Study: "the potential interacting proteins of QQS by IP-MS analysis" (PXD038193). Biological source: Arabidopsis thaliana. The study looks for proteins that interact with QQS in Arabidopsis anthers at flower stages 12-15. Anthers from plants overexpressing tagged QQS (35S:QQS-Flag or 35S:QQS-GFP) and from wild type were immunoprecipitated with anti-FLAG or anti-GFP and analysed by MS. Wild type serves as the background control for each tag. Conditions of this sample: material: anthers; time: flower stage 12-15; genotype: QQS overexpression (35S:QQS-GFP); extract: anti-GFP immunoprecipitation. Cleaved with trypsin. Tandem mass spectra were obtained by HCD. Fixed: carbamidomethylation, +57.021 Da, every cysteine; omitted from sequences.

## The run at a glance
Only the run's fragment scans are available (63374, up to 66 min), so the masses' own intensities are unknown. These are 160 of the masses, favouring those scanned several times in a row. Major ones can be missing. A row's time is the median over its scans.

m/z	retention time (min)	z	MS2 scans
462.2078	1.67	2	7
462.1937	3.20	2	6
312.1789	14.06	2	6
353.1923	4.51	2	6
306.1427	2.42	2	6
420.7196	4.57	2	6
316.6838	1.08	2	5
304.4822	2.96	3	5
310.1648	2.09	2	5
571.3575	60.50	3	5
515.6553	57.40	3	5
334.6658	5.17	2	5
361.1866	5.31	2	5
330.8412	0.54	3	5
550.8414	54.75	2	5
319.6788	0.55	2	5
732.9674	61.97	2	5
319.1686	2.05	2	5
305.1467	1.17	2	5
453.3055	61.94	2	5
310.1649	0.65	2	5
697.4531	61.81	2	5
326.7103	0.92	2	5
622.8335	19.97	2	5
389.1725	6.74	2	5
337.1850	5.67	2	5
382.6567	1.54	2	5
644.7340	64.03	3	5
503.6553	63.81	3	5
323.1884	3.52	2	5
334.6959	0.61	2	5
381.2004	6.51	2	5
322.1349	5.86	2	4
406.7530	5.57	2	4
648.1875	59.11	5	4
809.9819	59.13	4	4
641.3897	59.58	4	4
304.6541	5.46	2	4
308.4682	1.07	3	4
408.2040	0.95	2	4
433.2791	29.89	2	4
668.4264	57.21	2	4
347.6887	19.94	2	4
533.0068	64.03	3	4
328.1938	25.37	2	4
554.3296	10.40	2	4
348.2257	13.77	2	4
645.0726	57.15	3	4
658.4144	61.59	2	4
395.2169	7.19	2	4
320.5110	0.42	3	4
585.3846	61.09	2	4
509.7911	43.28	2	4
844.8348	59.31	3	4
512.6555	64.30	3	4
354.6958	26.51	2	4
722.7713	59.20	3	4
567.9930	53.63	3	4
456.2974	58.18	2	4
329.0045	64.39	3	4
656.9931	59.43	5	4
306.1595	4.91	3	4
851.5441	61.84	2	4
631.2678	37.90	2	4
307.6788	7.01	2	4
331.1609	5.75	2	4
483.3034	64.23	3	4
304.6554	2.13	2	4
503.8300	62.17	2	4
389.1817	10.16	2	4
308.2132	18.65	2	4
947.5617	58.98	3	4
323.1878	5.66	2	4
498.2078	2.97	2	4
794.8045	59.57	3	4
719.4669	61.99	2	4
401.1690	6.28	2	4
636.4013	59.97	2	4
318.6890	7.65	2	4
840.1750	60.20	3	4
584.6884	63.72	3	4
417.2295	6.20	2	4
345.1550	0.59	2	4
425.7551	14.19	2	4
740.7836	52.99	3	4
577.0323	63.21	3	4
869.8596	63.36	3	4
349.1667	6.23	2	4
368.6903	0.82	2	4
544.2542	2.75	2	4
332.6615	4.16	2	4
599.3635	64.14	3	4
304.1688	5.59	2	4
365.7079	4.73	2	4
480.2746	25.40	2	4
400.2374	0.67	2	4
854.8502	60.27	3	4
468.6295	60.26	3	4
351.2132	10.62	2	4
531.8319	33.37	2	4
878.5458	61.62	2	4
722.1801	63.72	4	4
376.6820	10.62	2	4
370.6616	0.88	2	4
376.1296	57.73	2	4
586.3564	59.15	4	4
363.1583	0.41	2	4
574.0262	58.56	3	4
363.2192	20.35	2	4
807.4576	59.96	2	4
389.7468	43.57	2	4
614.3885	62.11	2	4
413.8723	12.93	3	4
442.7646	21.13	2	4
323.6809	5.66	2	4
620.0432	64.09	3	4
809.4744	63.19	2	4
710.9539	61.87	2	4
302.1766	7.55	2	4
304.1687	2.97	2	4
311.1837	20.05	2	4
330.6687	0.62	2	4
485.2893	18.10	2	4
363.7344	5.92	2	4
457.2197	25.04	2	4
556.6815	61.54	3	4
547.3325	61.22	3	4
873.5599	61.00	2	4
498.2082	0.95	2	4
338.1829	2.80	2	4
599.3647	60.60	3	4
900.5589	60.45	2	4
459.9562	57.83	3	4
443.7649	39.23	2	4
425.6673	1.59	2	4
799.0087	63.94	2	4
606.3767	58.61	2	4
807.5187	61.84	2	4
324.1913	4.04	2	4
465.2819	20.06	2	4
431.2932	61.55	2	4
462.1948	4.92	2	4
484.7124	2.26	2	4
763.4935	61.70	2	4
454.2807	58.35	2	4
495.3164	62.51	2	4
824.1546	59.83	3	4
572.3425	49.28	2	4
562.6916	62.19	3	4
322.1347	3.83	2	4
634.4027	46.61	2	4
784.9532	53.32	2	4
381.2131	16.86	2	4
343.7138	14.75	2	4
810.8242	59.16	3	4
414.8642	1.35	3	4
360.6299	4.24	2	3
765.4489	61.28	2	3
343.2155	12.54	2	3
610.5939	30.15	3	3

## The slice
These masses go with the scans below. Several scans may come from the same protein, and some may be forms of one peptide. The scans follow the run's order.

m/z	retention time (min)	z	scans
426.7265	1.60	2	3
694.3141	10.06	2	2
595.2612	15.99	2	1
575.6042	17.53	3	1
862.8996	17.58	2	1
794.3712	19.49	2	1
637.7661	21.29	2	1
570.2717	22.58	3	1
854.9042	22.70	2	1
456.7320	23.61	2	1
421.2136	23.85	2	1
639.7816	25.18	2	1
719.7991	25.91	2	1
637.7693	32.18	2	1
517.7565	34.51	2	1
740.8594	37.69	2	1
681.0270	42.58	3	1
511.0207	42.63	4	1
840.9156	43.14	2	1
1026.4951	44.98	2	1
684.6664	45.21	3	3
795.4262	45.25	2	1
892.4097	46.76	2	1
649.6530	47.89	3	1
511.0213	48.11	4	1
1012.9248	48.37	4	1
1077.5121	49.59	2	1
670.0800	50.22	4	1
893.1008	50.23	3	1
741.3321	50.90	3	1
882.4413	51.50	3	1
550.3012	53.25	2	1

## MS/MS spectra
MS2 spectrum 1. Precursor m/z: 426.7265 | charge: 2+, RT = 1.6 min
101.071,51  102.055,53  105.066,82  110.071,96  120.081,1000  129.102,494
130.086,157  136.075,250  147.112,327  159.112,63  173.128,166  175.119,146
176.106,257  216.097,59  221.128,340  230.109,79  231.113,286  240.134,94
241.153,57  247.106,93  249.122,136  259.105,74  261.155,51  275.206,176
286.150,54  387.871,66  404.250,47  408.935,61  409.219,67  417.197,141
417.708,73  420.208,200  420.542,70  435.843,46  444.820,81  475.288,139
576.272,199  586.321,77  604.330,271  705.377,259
Best match: FTEAEKK
Assignment confidence: very high
From: Beta-D-glucopyranosyl abscisate beta-glucosidase (BGLU18, Q9SE50)
Peak annotations: 102.06: imm. E, 120.08: imm. F, 129.10: y(1)-H2O, 130.09: y(1)-NH3, 147.11: y(1), 221.13: a(2), 231.11: b(2)-H2O, 249.12: b(2), 275.21: y(2), 404.25: y(3), 475.29: y(4), 586.32: y(5)-H2O, 604.33: y(5), 705.38: y(6)

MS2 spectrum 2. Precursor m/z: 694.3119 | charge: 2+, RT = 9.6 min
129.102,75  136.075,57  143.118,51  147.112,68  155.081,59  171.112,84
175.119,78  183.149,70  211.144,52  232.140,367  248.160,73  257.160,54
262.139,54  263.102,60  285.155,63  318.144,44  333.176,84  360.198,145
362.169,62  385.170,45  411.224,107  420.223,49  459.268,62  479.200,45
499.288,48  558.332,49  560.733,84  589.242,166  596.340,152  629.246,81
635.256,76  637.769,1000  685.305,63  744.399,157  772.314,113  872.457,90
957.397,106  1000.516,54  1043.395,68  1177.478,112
Best match: IPGYGQHCQDGR
Assignment confidence: very high
From: Beta-D-glucopyranosyl abscisate beta-glucosidase (BGLU18, Q9SE50)
Peak annotations: 136.08: imm. Y, 155.08: internal PG, 175.12: y(1), 183.15: a(2), 211.14: b(2), 232.14: y(2), 318.14: internal PGY, 479.20: y(8)++, 560.73: y(9)++, 589.24: y(10)++, 635.26: y(5), 637.77: y(11)++, 685.31: p-H2O++, 772.31: y(6), 957.40: y(8), 1177.48: y(10)

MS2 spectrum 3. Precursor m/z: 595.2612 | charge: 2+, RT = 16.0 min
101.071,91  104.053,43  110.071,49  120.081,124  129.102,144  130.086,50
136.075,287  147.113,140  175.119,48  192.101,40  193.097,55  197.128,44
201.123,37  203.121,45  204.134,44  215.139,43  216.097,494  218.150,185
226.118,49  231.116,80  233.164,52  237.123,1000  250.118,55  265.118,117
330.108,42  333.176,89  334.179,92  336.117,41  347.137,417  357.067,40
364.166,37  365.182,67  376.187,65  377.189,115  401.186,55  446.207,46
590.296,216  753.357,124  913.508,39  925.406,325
Best match: TYGDYPQSMK
Assignment confidence: very high
From: Beta-D-glucopyranosyl abscisate beta-glucosidase (BGLU18, Q9SE50) (or a close relative)
Peak annotations: 101.07: imm. Q, 104.05: imm. M, 129.10: y(1)-H2O, 130.09: y(1)-NH3, 136.08: imm. Y, 147.11: y(1), 216.10: internal QS, 226.12: internal PQ, 237.12: a(2), 265.12: b(2), 336.12: internal YGD, 347.14: internal QSM, 365.18: y(3), 590.30: y(5), 753.36: y(6), 925.41: y(8)

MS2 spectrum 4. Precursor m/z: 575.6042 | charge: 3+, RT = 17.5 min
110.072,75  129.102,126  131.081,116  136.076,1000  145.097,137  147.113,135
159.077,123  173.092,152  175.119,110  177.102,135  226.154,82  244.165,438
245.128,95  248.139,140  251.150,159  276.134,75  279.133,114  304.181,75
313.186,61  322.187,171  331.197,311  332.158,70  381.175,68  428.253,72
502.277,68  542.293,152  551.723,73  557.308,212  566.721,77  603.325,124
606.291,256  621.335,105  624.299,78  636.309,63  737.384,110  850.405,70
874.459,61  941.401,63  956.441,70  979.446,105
Best match: HLAPTTYGDYPQSM(+15.99)K
Assignment confidence: very high
From: Beta-D-glucopyranosyl abscisate beta-glucosidase (BGLU18, Q9SE50)
Peak annotations: 110.07: imm. H, 129.10: y(1)-H2O, 136.08: imm. Y, 147.11: y(1), 251.15: b(2), 322.19: b(3), 502.28: b(5)-H2O, 542.29: y(5)-CH4SO, 603.33: b(6)-H2O, 606.29: y(5), 621.34: b(6), 941.40: y(8), 956.44: b(9)

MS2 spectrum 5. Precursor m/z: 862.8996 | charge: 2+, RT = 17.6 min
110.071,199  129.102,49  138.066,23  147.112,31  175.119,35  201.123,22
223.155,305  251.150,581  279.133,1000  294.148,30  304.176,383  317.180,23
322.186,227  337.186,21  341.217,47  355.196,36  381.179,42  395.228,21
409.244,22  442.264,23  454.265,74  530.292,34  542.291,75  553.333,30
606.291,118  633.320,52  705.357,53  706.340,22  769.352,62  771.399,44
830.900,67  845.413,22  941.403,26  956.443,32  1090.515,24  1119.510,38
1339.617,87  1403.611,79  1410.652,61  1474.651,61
The same neutral mass as scan 4, in a different charge state and at about the same time. Recurring here: that scan's b(2), b(3), b(9), y(1), y(5) and y(8).
Best match: HLAPTTYGDYPQSM(+15.99)K
Assignment confidence: very high
From: Beta-D-glucopyranosyl abscisate beta-glucosidase (BGLU18, Q9SE50)
Peak annotations: 110.07: imm. H, 129.10: y(1)-H2O, 147.11: y(1), 223.16: a(2), 251.15: b(2), 294.15: y(2), 304.18: b(3)-H2O, 317.18: y(3)-CH4SO, 322.19: b(3), 381.18: y(3), 542.29: y(5)-CH4SO, 606.29: y(5), 705.36: y(6)-CH4SO, 769.35: y(6), 830.90: p-CH4SO++, 941.40: y(8), 956.44: b(9), 1119.51: b(10), 1339.62: y(12)-CH4SO, 1403.61: y(12), 1410.65: y(13)-CH4SO, 1474.65: y(13)

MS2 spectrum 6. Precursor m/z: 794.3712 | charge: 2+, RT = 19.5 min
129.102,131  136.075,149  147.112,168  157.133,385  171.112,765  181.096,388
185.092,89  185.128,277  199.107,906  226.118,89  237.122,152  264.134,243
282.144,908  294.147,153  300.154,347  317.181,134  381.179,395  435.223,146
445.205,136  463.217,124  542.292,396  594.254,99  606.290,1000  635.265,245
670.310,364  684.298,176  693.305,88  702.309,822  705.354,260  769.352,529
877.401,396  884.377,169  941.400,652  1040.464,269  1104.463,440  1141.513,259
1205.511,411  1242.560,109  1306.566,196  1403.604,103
Compared with scan 5, this peptide measures about 137.06 Da lighter. The peaks in common include scan 5's y(1), y(2), y(3), y(5), y(6), y(8) and y(12). Shifted by that mass: that scan's b(3) to 185.13 (b(2) here).
Best match: LAPTTYGDYPQSM(+15.99)K
Assignment confidence: very high
From: Beta-D-glucopyranosyl abscisate beta-glucosidase (BGLU18, Q9SE50)
Peak annotations: 129.10: y(1)-H2O, 136.08: imm. Y, 147.11: y(1), 157.13: a(2), 171.11: internal PT-CO, 181.10: internal PT-H2O, 185.13: b(2), 199.11: internal PT, 226.12: internal PQ, 282.14: internal PTT-H2O, 294.15: y(2), 300.15: internal PTT, 317.18: y(3)-CH4SO, 381.18: y(3), 463.22: internal PTTY, 542.29: y(5)-CH4SO, 594.25: y(10)-H2O++, 606.29: y(5), 635.27: internal PTTYGD, 670.31: y(12)-CH4SO++, 693.31: y(12)-H2O++, 702.31: y(12)++, 705.35: y(6)-CH4SO, 769.35: y(6), 877.40: y(8)-CH4SO, 884.38: y(7), 941.40: y(8), 1040.46: y(9)-CH4SO, 1104.46: y(9), 1141.51: y(10)-CH4SO, 1205.51: y(10), 1242.56: y(11)-CH4SO, 1306.57: y(11), 1403.60: y(12)

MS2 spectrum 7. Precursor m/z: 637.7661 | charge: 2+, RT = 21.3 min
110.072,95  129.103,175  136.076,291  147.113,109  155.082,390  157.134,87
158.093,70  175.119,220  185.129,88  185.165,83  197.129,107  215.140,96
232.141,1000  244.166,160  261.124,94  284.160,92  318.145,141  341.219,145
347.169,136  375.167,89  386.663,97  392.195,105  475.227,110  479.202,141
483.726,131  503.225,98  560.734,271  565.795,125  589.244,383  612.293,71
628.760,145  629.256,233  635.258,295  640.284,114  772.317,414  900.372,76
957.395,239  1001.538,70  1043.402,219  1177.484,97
Against scan 2, the neutral mass is about 113.09 Da lighter. Shared peaks include scan 2's y(2), y(5), y(6), y(8), y(8)++, y(9)++, y(10) and y(10)++.
Best match: PGYGQHCQDGR
Assignment confidence: high
From: Beta-D-glucopyranosyl abscisate beta-glucosidase (BGLU18, Q9SE50)
Peak annotations: 110.07: imm. H, 136.08: imm. Y, 155.08: b(2), 158.09: y(1)-NH3, 175.12: y(1), 232.14: y(2), 318.15: b(3), 347.17: y(3), 375.17: b(4), 386.66: y(6)++, 475.23: y(4), 479.20: y(8)++, 503.23: b(5), 560.73: y(9)++, 589.24: y(10)++, 612.29: a(6), 628.76: p-H2O++, 629.26: p-NH3++, 635.26: y(5), 640.28: b(6), 772.32: y(6), 900.37: y(7), 957.40: y(8), 1043.40: b(9), 1177.48: y(10)

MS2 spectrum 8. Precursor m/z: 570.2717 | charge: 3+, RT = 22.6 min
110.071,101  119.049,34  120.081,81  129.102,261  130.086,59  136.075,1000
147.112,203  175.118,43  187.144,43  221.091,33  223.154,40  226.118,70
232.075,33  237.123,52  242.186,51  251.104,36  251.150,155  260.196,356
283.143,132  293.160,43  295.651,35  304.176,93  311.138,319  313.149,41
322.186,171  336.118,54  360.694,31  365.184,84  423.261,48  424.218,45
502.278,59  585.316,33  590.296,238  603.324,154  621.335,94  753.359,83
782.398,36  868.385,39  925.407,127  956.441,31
Relative to scan 5, the neutral mass is about 15.99 Da lighter. Shared peaks include scan 5's b(2), b(3), b(9) and y(1). Shifted by that mass: that scan's y(3) to 365.18, y(5) to 590.30, y(6) to 753.36, y(8) to 925.41.
Best match: HLAPTTYGDYPQSMK
Assignment confidence: very high
From: Beta-D-glucopyranosyl abscisate beta-glucosidase (BGLU18, Q9SE50)
Peak annotations: 110.07: imm. H, 129.10: y(1)-H2O, 130.09: y(1)-NH3, 136.08: imm. Y, 147.11: y(1), 221.09: internal YG, 223.15: a(2), 226.12: internal PQ, 251.15: b(2), 295.65: y(5)++, 304.18: b(3)-H2O, 313.15: internal PQS, 322.19: b(3), 336.12: internal YGD, 365.18: y(3), 502.28: b(5)-H2O, 590.30: y(5), 603.32: b(6)-H2O, 621.34: b(6), 753.36: y(6), 868.39: y(7), 925.41: y(8), 956.44: b(9)

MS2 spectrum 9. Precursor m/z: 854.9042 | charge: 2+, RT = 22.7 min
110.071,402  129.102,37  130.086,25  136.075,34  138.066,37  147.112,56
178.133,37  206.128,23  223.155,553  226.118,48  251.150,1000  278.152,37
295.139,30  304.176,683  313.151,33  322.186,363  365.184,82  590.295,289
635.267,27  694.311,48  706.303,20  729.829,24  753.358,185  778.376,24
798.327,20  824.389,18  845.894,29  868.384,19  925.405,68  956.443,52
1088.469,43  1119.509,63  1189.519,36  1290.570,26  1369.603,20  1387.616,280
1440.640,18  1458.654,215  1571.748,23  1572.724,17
Same neutral mass as scan 8, at another charge and at about the same time. Shared peaks include that scan's b(3), b(9), y(1), y(3), y(5), y(6), y(7) and y(8).
Best match: HLAPTTYGDYPQSMK
Assignment confidence: very high
From: Beta-D-glucopyranosyl abscisate beta-glucosidase (BGLU18, Q9SE50)
Peak annotations: 110.07: imm. H, 129.10: y(1)-H2O, 130.09: y(1)-NH3, 136.08: imm. Y, 147.11: y(1), 223.16: a(2), 226.12: internal PQ, 251.15: b(2), 278.15: y(2), 295.14: internal PQS-H2O, 304.18: b(3)-H2O, 313.15: internal PQS, 322.19: b(3), 365.18: y(3), 590.30: y(5), 635.27: internal PTTYGD, 694.31: y(12)++, 729.83: y(13)++, 753.36: y(6), 845.89: p-H2O++, 868.38: y(7), 925.41: y(8), 956.44: b(9), 1088.47: y(9), 1119.51: b(10), 1189.52: y(10), 1290.57: y(11), 1369.60: y(12)-H2O, 1387.62: y(12), 1440.64: y(13)-H2O, 1458.65: y(13), 1571.75: y(14)

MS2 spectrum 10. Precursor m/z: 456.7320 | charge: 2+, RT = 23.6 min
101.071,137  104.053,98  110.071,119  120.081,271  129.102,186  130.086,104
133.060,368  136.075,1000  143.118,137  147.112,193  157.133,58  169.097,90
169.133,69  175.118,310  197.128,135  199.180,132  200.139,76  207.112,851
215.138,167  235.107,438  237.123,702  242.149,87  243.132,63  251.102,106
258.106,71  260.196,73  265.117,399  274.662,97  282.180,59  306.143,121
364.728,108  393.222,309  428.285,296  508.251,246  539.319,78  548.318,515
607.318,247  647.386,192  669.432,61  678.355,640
Best match: AYAVDAFR
Assignment confidence: very high
From: Beta-D-glucopyranosyl abscisate beta-glucosidase (BGLU18, Q9SE50)
Peak annotations: 120.08: imm. F, 136.08: imm. Y, 175.12: y(1), 207.11: a(2), 235.11: b(2), 306.14: b(3), 393.22: y(3), 508.25: y(4), 607.32: y(5), 678.36: y(6)

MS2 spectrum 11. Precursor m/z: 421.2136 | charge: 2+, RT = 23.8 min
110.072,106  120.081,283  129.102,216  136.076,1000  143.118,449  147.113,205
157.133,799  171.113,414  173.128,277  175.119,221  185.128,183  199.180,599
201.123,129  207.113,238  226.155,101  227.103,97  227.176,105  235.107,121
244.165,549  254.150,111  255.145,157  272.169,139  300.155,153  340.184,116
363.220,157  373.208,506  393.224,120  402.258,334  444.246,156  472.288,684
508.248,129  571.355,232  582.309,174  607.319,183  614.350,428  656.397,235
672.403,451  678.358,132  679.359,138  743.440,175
Against scan 10, the neutral mass is about 71.04 Da lighter. The peaks in common include that scan's y(1), y(3), y(4), y(5) and y(6). Moved by the same mass: that scan's b(3) to 235.11 (b(2) here).
Best match: YAVDAFR
Assignment confidence: high
From: Beta-D-glucopyranosyl abscisate beta-glucosidase (BGLU18, Q9SE50)
Peak annotations: 120.08: imm. F, 136.08: imm. Y, 175.12: y(1), 207.11: a(2), 235.11: b(2), 393.22: y(3), 508.25: y(4), 607.32: y(5), 678.36: y(6)

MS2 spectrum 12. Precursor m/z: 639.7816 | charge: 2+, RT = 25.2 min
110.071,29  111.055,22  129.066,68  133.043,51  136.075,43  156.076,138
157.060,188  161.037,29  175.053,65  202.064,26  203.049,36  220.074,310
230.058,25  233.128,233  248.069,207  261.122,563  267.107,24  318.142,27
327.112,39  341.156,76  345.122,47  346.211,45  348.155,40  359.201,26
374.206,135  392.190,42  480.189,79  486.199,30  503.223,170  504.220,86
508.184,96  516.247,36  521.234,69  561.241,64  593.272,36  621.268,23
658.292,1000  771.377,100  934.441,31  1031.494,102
Best match: CSPYIPGYGQH
Assignment confidence: very high
From: Beta-D-glucopyranosyl abscisate beta-glucosidase (BGLU18, Q9SE50)
Peak annotations: 110.07: imm. H, 133.04: a(1), 136.08: imm. Y, 156.08: y(1), 220.07: a(2), 230.06: b(2)-H2O, 233.13: internal PY-CO, 248.07: b(2), 261.12: internal PY, 267.11: y(2)-NH3, 318.14: internal PGY, 327.11: b(3)-H2O, 341.16: y(3), 345.12: b(3), 348.16: internal SPY, 374.21: internal PYI, 480.19: a(4), 503.22: internal PGYGQ, 504.22: y(4), 508.18: b(4), 516.25: y(9)++, 561.24: y(5), 593.27: a(5), 621.27: b(5), 658.29: y(6), 771.38: y(7), 934.44: y(8), 1031.49: y(9)

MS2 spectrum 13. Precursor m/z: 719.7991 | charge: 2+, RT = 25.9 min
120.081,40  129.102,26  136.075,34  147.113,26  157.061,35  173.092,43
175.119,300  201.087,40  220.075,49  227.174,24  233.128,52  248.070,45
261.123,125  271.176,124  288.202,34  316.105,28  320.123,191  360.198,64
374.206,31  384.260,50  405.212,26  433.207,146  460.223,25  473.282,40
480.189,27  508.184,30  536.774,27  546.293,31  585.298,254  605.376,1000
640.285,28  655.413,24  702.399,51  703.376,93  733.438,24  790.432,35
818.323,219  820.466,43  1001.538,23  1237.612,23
Compared with scan 12, the neutral mass is about 160.03 Da heavier. Recurring here: that scan's b(2) and b(4). Moved by the same mass: scan 12's y(1) to 316.11 (y(2) here), y(6) to 818.32 (y(7) here).
Best match: CSPYIPGYGQHC
Assignment confidence: low
From: Beta-D-glucopyranosyl abscisate beta-glucosidase (BGLU18, Q9SE50), if the peptide is right
Peak annotations: 136.08: imm. Y, 220.08: a(2), 248.07: b(2), 316.11: y(2), 480.19: a(4), 508.18: b(4), 818.32: y(7)

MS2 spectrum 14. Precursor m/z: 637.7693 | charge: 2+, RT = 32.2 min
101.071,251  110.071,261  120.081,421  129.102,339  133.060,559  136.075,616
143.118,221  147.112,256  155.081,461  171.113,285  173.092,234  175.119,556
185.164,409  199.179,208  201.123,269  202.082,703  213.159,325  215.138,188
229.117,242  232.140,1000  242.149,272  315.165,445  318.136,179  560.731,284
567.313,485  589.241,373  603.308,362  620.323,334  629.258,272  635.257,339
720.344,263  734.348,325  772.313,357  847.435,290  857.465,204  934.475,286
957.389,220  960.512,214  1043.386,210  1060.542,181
Same precursor as scan 7, but 11 min later. Recurring here: scan 7's b(2), y(1), y(2), y(5), y(6), y(8), y(9)++ and y(10)++.
Best match: PGYGQHCQDGR
Assignment confidence: very high
From: Beta-D-glucopyranosyl abscisate beta-glucosidase (BGLU18, Q9SE50)
Peak annotations: 101.07: imm. Q, 110.07: imm. H, 136.08: imm. Y, 155.08: b(2), 175.12: y(1), 232.14: y(2), 560.73: y(9)++, 589.24: y(10)++, 629.26: p-NH3++, 635.26: y(5), 772.31: y(6), 957.39: y(8)

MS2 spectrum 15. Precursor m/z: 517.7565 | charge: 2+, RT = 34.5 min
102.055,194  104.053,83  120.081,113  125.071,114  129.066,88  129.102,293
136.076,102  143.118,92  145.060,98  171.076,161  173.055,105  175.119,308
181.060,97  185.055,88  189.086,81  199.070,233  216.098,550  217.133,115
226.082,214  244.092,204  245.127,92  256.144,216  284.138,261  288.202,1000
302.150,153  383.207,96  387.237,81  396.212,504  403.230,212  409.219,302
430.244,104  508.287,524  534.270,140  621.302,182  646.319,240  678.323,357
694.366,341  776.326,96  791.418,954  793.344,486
Best match: NEPWVFSR
Assignment confidence: very high
From: Beta-D-glucopyranosyl abscisate beta-glucosidase (BGLU18, Q9SE50) (or a close relative)
Peak annotations: 102.06: imm. E, 120.08: imm. F, 175.12: y(1), 216.10: a(2), 226.08: b(2)-H2O, 244.09: b(2), 245.13: y(2)-NH3, 256.14: internal PW-CO, 284.14: internal PW, 383.21: internal PWV, 396.21: y(6)++, 409.22: y(3), 508.29: y(4), 694.37: y(5), 791.42: y(6)

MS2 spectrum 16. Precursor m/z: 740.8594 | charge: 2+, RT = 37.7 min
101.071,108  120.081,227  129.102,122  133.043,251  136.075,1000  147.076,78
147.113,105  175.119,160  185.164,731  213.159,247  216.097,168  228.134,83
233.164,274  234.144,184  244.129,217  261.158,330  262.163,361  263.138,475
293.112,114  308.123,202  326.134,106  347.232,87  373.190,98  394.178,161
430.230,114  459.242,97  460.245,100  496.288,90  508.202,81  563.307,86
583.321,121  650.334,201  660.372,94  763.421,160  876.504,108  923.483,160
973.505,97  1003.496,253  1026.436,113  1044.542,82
Best match: SGYEAYQVSHNLL
Assignment confidence: high
From: Beta-D-glucopyranosyl abscisate beta-glucosidase (BGLU18, Q9SE50)
Peak annotations: 101.07: imm. Q, 136.08: imm. Y, 308.12: b(3), 496.29: y(4), 508.20: b(5), 583.32: y(5), 973.51: y(8), 1044.54: y(9)

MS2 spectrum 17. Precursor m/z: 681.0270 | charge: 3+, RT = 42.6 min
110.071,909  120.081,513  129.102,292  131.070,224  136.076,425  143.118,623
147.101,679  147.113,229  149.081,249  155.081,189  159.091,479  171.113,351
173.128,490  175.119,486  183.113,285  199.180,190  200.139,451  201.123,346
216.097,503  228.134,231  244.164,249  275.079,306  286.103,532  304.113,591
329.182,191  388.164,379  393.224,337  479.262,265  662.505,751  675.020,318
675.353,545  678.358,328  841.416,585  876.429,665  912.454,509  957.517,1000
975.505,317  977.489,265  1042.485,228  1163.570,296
Compared with scan 10, the neutral mass is about 1128.61 Da heavier. The peaks in common include scan 10's y(1), y(3) and y(6).
Best match: QVSHNLLLSHAYAVDAFR
Assignment confidence: high
From: Beta-D-glucopyranosyl abscisate beta-glucosidase (BGLU18, Q9SE50)
Peak annotations: 110.07: imm. H, 120.08: imm. F, 136.08: imm. Y, 175.12: y(1), 200.14: a(2), 228.13: b(2), 393.22: y(3), 675.02: p-H2O+++, 675.35: p-NH3+++, 678.36: y(6), 841.42: y(7), 912.45: y(8)

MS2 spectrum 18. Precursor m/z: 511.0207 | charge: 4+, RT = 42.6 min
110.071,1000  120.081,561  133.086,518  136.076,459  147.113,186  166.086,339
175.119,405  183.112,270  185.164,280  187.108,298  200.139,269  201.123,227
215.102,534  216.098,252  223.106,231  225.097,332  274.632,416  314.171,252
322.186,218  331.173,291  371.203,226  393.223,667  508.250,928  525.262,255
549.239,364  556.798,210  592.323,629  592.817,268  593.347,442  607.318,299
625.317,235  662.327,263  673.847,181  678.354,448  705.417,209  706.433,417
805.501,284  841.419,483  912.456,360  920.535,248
Same neutral mass as scan 17, in a different charge state and at about the same time. The peaks in common include scan 17's y(1), y(3), y(6), y(7) and y(8).
Best match: QVSHNLLLSHAYAVDAFR
Assignment confidence: very high
From: Beta-D-glucopyranosyl abscisate beta-glucosidase (BGLU18, Q9SE50)
Peak annotations: 110.07: imm. H, 120.08: imm. F, 136.08: imm. Y, 175.12: y(1), 183.11: internal LS-H2O, 187.11: internal VS, 200.14: a(2), 201.12: internal LS, 215.10: internal VD, 225.10: internal SH, 274.63: b(5)-H2O++, 322.19: y(2), 331.17: b(6)-H2O++, 393.22: y(3), 508.25: y(4), 525.26: y(9)++, 549.24: b(5)-NH3, 556.80: b(10)-NH3++, 607.32: y(5), 625.32: y(11)++, 662.33: b(6)-NH3, 673.85: b(12)-NH3++, 678.35: y(6), 841.42: y(7), 912.46: y(8)

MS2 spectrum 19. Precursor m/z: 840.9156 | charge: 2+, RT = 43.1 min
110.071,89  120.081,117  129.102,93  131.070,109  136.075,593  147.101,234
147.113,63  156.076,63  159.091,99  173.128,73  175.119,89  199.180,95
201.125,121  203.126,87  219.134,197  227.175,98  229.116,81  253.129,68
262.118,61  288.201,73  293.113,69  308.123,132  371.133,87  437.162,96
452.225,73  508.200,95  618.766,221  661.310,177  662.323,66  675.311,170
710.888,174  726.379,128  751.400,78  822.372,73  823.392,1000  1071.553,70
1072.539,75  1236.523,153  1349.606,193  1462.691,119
Best match: SGYEAYQVSHNLLLS
Assignment confidence: high
From: Beta-D-glucopyranosyl abscisate beta-glucosidase (BGLU18, Q9SE50)
Peak annotations: 110.07: imm. H, 136.08: imm. Y, 201.13: y(2)-H2O, 219.13: y(2), 308.12: b(3), 437.16: b(4), 452.23: internal QVSH, 508.20: b(5), 618.77: b(11)++, 675.31: b(12)++, 1236.52: b(11), 1349.61: b(12), 1462.69: b(13)

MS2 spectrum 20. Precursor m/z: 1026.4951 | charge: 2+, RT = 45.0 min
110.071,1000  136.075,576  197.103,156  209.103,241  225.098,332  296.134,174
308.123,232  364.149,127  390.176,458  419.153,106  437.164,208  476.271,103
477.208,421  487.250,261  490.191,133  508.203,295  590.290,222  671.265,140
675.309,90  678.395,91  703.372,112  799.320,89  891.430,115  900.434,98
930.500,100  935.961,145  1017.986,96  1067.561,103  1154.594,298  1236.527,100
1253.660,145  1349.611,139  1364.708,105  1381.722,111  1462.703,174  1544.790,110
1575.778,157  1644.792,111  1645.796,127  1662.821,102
Compared with scan 19, this peptide measures about 371.16 Da heavier. Shared peaks include scan 19's b(3), b(4), b(5), b(11), b(12), b(12)++ and b(13). Moved by the same mass: scan 19's y(2) to 590.29 (y(5) here).
Best match: SGYEAYQVSHNLLLSHAY
Assignment confidence: very high
From: Beta-D-glucopyranosyl abscisate beta-glucosidase (BGLU18, Q9SE50)
Peak annotations: 110.07: imm. H, 136.08: imm. Y, 197.10: internal SH-CO, 209.10: internal HA, 225.10: internal SH, 296.13: internal SHA, 308.12: b(3), 364.15: internal YEA, 390.18: y(3), 419.15: b(4)-H2O, 437.16: b(4), 477.21: y(4), 490.19: b(5)-H2O, 508.20: b(5), 590.29: y(5), 671.27: b(6), 675.31: b(12)++, 703.37: y(6), 799.32: b(7), 891.43: b(16)-H2O++, 900.43: b(16)++, 930.50: y(8), 935.96: b(17)++, 1017.99: p-NH3++, 1067.56: y(9), 1154.59: y(10), 1236.53: b(11), 1253.66: y(11), 1349.61: b(12), 1381.72: y(12), 1462.70: b(13), 1544.79: y(13), 1575.78: b(14), 1644.79: b(15)-H2O, 1645.80: b(15)-NH3, 1662.82: b(15)

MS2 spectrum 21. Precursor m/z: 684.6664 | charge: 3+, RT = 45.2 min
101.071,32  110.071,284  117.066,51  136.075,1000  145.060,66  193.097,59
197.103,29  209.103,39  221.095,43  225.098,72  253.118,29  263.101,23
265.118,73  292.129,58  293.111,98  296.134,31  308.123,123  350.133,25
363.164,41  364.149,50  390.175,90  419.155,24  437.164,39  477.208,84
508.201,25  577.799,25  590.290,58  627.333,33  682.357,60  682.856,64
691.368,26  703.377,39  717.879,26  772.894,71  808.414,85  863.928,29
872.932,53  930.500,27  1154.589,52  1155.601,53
Same neutral mass as scan 20, at another charge and at about the same time. Recurring here: scan 20's b(4), b(5), y(3), y(4), y(5), y(6), y(8) and y(10).
Best match: SGYEAYQVSHNLLLSHAY
Assignment confidence: very high
From: Beta-D-glucopyranosyl abscisate beta-glucosidase (BGLU18, Q9SE50)
Peak annotations: 101.07: imm. Q, 110.07: imm. H, 117.07: a(2), 136.08: imm. Y, 145.06: b(2), 197.10: internal SH-CO, 209.10: internal HA, 225.10: internal SH, 253.12: y(2), 265.12: internal YE-CO, 292.13: internal YQ, 293.11: internal YE, 296.13: internal SHA, 308.12: b(3), 350.13: internal GYE, 363.16: internal AYQ, 364.15: internal YEA, 390.18: y(3), 419.16: b(4)-H2O, 437.16: b(4), 477.21: y(4), 508.20: b(5), 577.80: y(10)++, 590.29: y(5), 627.33: y(11)++, 682.36: y(12)-H2O++, 682.86: y(12)-H2O++ iso1, 691.37: y(12)++, 703.38: y(6), 772.89: y(13)++, 808.41: y(14)++, 863.93: y(15)-H2O++, 872.93: y(15)++, 930.50: y(8), 1154.59: y(10), 1155.60: y(10) iso1

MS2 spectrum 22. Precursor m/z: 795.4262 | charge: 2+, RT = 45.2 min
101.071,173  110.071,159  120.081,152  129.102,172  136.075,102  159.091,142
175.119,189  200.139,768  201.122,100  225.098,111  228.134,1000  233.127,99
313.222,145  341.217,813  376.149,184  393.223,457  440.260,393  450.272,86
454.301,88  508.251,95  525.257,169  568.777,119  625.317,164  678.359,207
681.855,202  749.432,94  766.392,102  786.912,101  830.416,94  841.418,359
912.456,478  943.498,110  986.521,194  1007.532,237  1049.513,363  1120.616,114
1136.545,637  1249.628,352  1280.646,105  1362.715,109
Compared with scan 18, this peptide measures about 451.22 Da lighter. Recurring here: scan 18's y(1), y(3), y(4), y(6), y(7), y(8), y(9)++ and y(11)++.
Best match: NLLLSHAYAVDAFR
Assignment confidence: very high
From: Beta-D-glucopyranosyl abscisate beta-glucosidase (BGLU18, Q9SE50)
Peak annotations: 110.07: imm. H, 120.08: imm. F, 136.08: imm. Y, 175.12: y(1), 200.14: a(2), 201.12: internal LS, 225.10: internal SH, 228.13: b(2), 313.22: a(3), 341.22: b(3), 393.22: y(3), 454.30: b(4), 508.25: y(4), 525.26: y(9)++, 568.78: y(10)++, 625.32: y(11)++, 678.36: y(6), 681.86: y(12)++, 749.43: b(7), 786.91: p-NH3++, 841.42: y(7), 912.46: y(8), 1049.51: y(9), 1136.55: y(10), 1249.63: y(11), 1362.72: y(12)

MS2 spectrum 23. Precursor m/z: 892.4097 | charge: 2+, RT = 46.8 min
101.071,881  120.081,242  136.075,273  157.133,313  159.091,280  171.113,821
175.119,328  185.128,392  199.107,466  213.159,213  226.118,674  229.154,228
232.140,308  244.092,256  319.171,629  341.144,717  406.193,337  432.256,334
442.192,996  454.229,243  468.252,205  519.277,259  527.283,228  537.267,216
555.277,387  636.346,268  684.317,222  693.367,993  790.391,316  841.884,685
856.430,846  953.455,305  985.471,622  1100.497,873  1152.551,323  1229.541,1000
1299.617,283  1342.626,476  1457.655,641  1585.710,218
Best match: TPQDLEDEYGGFLSGR
Assignment confidence: very high
From: Beta-D-glucopyranosyl abscisate beta-glucosidase (BGLU18, Q9SE50)
Peak annotations: 101.07: imm. Q, 120.08: imm. F, 136.08: imm. Y, 171.11: a(2), 175.12: y(1), 199.11: b(2), 226.12: internal PQ, 232.14: y(2), 244.09: internal QD, 319.17: y(3), 341.14: internal PQD, 432.26: y(4), 442.19: b(4), 454.23: internal PQDL, 527.28: a(5), 537.27: b(5)-H2O, 555.28: b(5), 636.35: y(6), 684.32: b(6), 693.37: y(7), 841.88: y(15)++, 856.43: y(8), 985.47: y(9), 1100.50: y(10), 1229.54: y(11), 1342.63: y(12), 1457.66: y(13), 1585.71: y(14)

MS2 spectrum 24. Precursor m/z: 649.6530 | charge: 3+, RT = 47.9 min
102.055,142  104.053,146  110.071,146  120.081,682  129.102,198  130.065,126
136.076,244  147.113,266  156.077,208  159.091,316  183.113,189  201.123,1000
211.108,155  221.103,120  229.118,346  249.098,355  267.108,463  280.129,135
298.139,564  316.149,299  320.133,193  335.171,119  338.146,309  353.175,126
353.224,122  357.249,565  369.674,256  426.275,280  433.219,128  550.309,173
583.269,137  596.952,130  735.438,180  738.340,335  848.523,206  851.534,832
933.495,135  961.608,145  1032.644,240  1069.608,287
Best match: IGIAHSPAWFEPQDLEH
Assignment confidence: low
From: Beta-D-glucopyranosyl abscisate beta-glucosidase (BGLU18, Q9SE50), if the peptide is right
Peak annotations: 102.06: imm. E, 110.07: imm. H, 120.08: imm. F, 156.08: y(1), 159.09: imm. W, 267.11: y(2)-H2O, 369.67: y(6)++, 583.27: internal PQDLE, 738.34: y(6), 933.50: b(9)

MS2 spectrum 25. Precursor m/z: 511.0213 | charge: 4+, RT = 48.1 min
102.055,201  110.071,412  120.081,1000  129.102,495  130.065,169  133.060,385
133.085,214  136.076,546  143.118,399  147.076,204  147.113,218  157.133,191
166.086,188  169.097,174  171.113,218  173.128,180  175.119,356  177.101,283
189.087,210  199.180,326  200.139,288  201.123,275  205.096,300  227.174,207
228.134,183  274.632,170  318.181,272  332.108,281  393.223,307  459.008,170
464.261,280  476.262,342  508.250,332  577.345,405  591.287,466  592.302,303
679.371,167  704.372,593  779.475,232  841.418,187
The same precursor as scan 18, but 5 min later. The peaks in common include scan 18's y(1), y(3), y(4) and y(7).
Best match: QVSHNLLLSHAYAVDAFR
Assignment confidence: moderate
From: Beta-D-glucopyranosyl abscisate beta-glucosidase (BGLU18, Q9SE50), if the peptide is right
Peak annotations: 110.07: imm. H, 120.08: imm. F, 136.08: imm. Y, 175.12: y(1), 200.14: a(2), 228.13: b(2), 274.63: b(5)-H2O++, 393.22: y(3), 508.25: y(4), 841.42: y(7)

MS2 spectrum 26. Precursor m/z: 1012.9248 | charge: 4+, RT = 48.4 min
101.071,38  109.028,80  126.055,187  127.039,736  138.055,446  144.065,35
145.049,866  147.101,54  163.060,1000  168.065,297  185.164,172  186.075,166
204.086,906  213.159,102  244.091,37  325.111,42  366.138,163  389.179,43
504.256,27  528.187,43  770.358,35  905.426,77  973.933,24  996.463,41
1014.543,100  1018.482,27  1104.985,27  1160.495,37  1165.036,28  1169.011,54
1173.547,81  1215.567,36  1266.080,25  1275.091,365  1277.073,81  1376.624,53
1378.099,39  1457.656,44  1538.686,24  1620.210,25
Best match: IVQDFTEYAN(+1702.58)FTFHEYGHK
Assignment confidence: high
From: Beta-D-glucopyranosyl abscisate beta-glucosidase (BGLU18, Q9SE50)
Peak annotations: 101.07: imm. Q, 138.06: oxonium HexNAc fragment, 144.07: oxonium HexNAc fragment, 168.07: oxonium HexNAc-2H2O, 185.16: a(2), 186.08: oxonium HexNAc-H2O, 204.09: oxonium HexNAc, 213.16: b(2), 244.09: internal QD, 366.14: oxonium HexHexNAc, 504.26: y(4), 528.19: oxonium Hex2HexNAc, 770.36: y(6), 996.46: b(8), 1018.48: y(8), 1173.55: Y0++, 1275.09: Y1++, 1376.62: Y2++, 1457.66: Y3++, 1538.69: Y4++

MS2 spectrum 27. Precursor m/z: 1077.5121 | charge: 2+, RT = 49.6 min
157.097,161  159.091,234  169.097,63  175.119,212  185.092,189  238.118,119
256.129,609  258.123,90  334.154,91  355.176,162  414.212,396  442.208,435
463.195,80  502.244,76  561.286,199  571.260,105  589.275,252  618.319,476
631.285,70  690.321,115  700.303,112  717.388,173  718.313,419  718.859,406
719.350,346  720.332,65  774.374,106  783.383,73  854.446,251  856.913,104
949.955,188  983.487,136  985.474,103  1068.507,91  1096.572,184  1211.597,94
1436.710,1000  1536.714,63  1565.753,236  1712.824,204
Best match: SPAWFEPQDLEHVGGSIER
Assignment confidence: very high
From: Beta-D-glucopyranosyl abscisate beta-glucosidase (BGLU18, Q9SE50)
Peak annotations: 157.10: a(2), 159.09: imm. W, 169.10: internal PA, 175.12: y(1), 185.09: b(2), 238.12: b(3)-H2O, 256.13: b(3), 258.12: internal AW, 334.15: internal WF, 355.18: internal PAW, 414.21: a(4), 442.21: b(4), 463.20: internal WFE, 502.24: internal PAWF, 571.26: b(5)-H2O, 589.28: b(5), 618.32: y(6), 631.29: internal PAWFE, 690.32: a(6), 700.30: b(6)-H2O, 717.39: y(7), 718.31: b(6), 718.86: y(13)++, 720.33: internal PQDLEH, 774.37: y(14)-H2O++, 783.38: y(14)++, 854.45: y(8), 856.91: y(15)++, 949.96: y(16)++, 983.49: y(9), 985.47: y(17)++, 1068.51: p-H2O++, 1096.57: y(10), 1211.60: y(11), 1436.71: y(13), 1536.71: b(13), 1565.75: y(14), 1712.82: y(15)

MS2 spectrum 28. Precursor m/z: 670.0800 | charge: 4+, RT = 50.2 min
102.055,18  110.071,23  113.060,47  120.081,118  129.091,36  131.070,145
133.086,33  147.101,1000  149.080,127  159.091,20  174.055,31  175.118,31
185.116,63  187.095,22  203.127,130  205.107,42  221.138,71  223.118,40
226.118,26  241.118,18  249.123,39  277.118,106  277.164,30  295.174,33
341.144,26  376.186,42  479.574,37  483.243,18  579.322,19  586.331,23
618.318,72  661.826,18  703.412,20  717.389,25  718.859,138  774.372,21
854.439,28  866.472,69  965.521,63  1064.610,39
Best match: IGIAHSPAW(+31.99)FEPQDLEHVGGSIER
Assignment confidence: very low
From: Beta-D-glucopyranosyl abscisate beta-glucosidase (BGLU18, Q9SE50), if the peptide is right
Peak annotations: 102.06: imm. E, 110.07: imm. H, 120.08: imm. F, 159.09: imm. W, 175.12: y(1), 479.57: y(13)+++, 483.24: b(9)++, 579.32: b(6), 618.32: y(6), 717.39: y(7), 718.86: y(13)++, 774.37: y(14)-H2O++, 854.44: y(8)

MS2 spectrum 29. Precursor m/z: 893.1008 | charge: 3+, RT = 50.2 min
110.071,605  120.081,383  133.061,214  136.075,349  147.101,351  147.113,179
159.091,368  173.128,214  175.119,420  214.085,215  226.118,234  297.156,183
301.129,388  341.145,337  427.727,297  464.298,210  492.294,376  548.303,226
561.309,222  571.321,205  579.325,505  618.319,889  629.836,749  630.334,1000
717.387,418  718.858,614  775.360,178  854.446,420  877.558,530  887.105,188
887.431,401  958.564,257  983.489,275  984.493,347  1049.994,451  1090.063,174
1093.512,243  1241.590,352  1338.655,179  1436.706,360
Best match: IGIAHSPAW(+31.99)FEPQDLEHVGGSIER
Assignment confidence: very low
From: Beta-D-glucopyranosyl abscisate beta-glucosidase (BGLU18, Q9SE50), if the peptide is right
Peak annotations: 110.07: imm. H, 120.08: imm. F, 159.09: imm. W, 175.12: y(1), 226.12: internal PQ, 341.15: internal PQD, 427.73: y(8)++, 464.30: a(5), 492.29: b(5), 579.33: b(6), 618.32: y(6), 717.39: y(7), 718.86: y(13)++, 854.45: y(8), 887.11: p-H2O+++, 887.43: p-NH3+++, 983.49: y(9), 1049.99: y(18)++, 1093.51: y(19)++, 1241.59: b(11), 1338.66: b(12), 1436.71: y(13)

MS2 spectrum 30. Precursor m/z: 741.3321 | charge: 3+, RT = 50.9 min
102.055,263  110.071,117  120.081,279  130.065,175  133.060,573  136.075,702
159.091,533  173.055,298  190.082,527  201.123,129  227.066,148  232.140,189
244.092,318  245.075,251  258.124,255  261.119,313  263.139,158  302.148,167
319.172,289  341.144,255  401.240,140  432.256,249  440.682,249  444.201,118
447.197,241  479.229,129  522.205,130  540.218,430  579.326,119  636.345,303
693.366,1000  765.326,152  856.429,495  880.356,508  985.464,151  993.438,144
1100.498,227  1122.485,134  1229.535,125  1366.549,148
Relative to scan 23, this peptide measures about 438.17 Da heavier. The peaks in common include that scan's y(3), y(4), y(6), y(7), y(8), y(9), y(10) and y(11). Shifted by that mass: scan 23's b(4) to 880.36 (b(7) here), b(5) to 993.44 (b(8) here), b(6) to 1122.49 (b(9) here).
Best match: HWDTPQDLEDEYGGFLSGR
Assignment confidence: very high
From: Beta-D-glucopyranosyl abscisate beta-glucosidase (BGLU18, Q9SE50)
Peak annotations: 102.06: imm. E, 110.07: imm. H, 120.08: imm. F, 136.08: imm. Y, 159.09: imm. W, 201.12: internal LS, 227.07: internal ED-H2O, 232.14: y(2), 244.09: internal QD, 245.08: internal ED, 302.15: y(3)-NH3, 319.17: y(3), 341.14: internal PQD, 432.26: y(4), 440.68: b(7)++, 522.21: b(4)-H2O, 540.22: b(4), 579.33: y(5), 636.35: y(6), 693.37: y(7), 765.33: b(6), 856.43: y(8), 880.36: b(7), 985.46: y(9), 993.44: b(8), 1100.50: y(10), 1122.49: b(9), 1229.54: y(11), 1366.55: b(11)

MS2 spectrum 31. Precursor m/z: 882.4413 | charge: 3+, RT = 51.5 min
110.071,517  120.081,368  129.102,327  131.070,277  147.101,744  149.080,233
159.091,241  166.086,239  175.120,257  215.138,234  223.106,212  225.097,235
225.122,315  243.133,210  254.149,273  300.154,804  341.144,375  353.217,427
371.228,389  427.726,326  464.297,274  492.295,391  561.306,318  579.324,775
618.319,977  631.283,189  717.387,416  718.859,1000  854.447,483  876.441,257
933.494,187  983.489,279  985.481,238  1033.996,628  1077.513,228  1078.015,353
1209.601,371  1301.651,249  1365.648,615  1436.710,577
Compared with scan 27, this peptide measures about 491.29 Da heavier. The peaks in common include scan 27's y(1), y(6), y(7), y(8), y(9), y(13), y(13)++ and y(17)++. Moved by the same mass: that scan's b(4) to 933.49 (b(9) here), b(6) to 1209.60 (b(11) here).
Best match: IGIAHSPAWFEPQDLEHVGGSIER
Assignment confidence: high
From: Beta-D-glucopyranosyl abscisate beta-glucosidase (BGLU18, Q9SE50)
Peak annotations: 110.07: imm. H, 120.08: imm. F, 159.09: imm. W, 175.12: y(1), 215.14: internal LE-CO, 225.10: internal HS, 225.12: internal LE-H2O, 243.13: internal LE, 341.14: internal PQD, 427.73: y(8)++, 464.30: a(5), 492.30: b(5), 579.32: b(6), 618.32: y(6), 631.28: internal PAWFE, 717.39: y(7), 718.86: y(13)++, 854.45: y(8), 876.44: p-H2O+++, 933.49: b(9), 983.49: y(9), 985.48: y(17)++, 1034.00: y(18)++, 1077.51: y(19)++, 1078.02: y(19)++ iso1, 1209.60: b(11), 1436.71: y(13)

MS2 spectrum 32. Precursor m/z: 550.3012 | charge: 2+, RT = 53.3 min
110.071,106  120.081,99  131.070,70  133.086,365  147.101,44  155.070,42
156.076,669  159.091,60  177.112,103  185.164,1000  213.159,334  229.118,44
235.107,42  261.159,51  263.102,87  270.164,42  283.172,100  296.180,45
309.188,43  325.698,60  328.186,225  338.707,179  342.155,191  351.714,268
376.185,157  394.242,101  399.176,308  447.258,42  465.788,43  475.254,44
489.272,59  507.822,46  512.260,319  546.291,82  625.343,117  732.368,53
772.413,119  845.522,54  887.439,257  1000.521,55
Best match: VLDFILGWH
Assignment confidence: very high
From: Beta-D-glucopyranosyl abscisate beta-glucosidase (BGLU18, Q9SE50)
Peak annotations: 110.07: imm. H, 120.08: imm. F, 156.08: y(1), 159.09: imm. W, 185.16: a(2), 213.16: b(2), 229.12: internal LD, 235.11: internal DF-CO, 261.16: internal FI, 263.10: internal DF, 328.19: b(3), 342.16: y(2), 376.19: internal LDF, 399.18: y(3), 447.26: a(4), 475.25: b(4), 489.27: internal LDFI, 512.26: y(4), 625.34: y(5), 772.41: y(6), 887.44: y(7), 1000.52: y(8)

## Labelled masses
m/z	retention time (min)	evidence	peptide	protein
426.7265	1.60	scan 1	FTEAEKK	BGLU18
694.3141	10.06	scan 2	IPGYGQHCQDGR	BGLU18
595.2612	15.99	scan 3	TYGDYPQSMK	BGLU18 (or a close relative)
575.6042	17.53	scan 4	HLAPTTYGDYPQSM(+15.99)K	BGLU18
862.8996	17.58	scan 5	HLAPTTYGDYPQSM(+15.99)K	BGLU18
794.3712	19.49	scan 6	LAPTTYGDYPQSM(+15.99)K	BGLU18
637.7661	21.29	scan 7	PGYGQHCQDGR	BGLU18
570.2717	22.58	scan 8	HLAPTTYGDYPQSMK	BGLU18
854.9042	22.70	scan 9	HLAPTTYGDYPQSMK	BGLU18
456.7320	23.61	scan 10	AYAVDAFR	BGLU18
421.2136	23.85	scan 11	YAVDAFR	BGLU18
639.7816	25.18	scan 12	CSPYIPGYGQH	BGLU18
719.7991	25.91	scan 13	CSPYIPGYGQHC (uncertain)	BGLU18, if the peptide is right
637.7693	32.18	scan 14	PGYGQHCQDGR	BGLU18
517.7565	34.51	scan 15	NEPWVFSR	BGLU18 (or a close relative)
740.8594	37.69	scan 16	SGYEAYQVSHNLL	BGLU18
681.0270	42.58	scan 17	QVSHNLLLSHAYAVDAFR	BGLU18
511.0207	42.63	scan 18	QVSHNLLLSHAYAVDAFR	BGLU18
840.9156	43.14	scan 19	SGYEAYQVSHNLLLS	BGLU18
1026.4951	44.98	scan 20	SGYEAYQVSHNLLLSHAY	BGLU18
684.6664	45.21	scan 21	SGYEAYQVSHNLLLSHAY	BGLU18
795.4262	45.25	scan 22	NLLLSHAYAVDAFR	BGLU18
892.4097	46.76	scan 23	TPQDLEDEYGGFLSGR	BGLU18
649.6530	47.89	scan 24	IGIAHSPAWFEPQDLEH (uncertain)	BGLU18, if the peptide is right
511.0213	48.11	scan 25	QVSHNLLLSHAYAVDAFR (uncertain)	BGLU18, if the peptide is right
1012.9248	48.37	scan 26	IVQDFTEYAN(+1702.58)FTFHEYGHK	BGLU18
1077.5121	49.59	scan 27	SPAWFEPQDLEHVGGSIER	BGLU18
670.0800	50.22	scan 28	IGIAHSPAW(+31.99)FEPQDLEHVGGSIER (only a guess)	BGLU18, if the peptide is right
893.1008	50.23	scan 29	IGIAHSPAW(+31.99)FEPQDLEHVGGSIER (only a guess)	BGLU18, if the peptide is right
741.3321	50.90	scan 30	HWDTPQDLEDEYGGFLSGR	BGLU18
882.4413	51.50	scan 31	IGIAHSPAWFEPQDLEHVGGSIER	BGLU18
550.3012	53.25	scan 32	VLDFILGWH	BGLU18

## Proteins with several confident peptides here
- Scans 1, 2, 3, 4, 5, 6, 7, 8, 9, 10, 11, 12, 14, 15, 16, 17, 18, 19, 20, 21, 22, 23, 26, 27, 30, 31 and 32: 21 peptides of Beta-D-glucopyranosyl abscisate beta-glucosidase (BGLU18, Q9SE50). These scans cover residues 161-198, 206-213, 226-265, 275-321 and 331-337 of its 528 residues. 2 of the peptides could also come from a close relative. Scans 13, 24, 25, 28 and 29 may belong here too.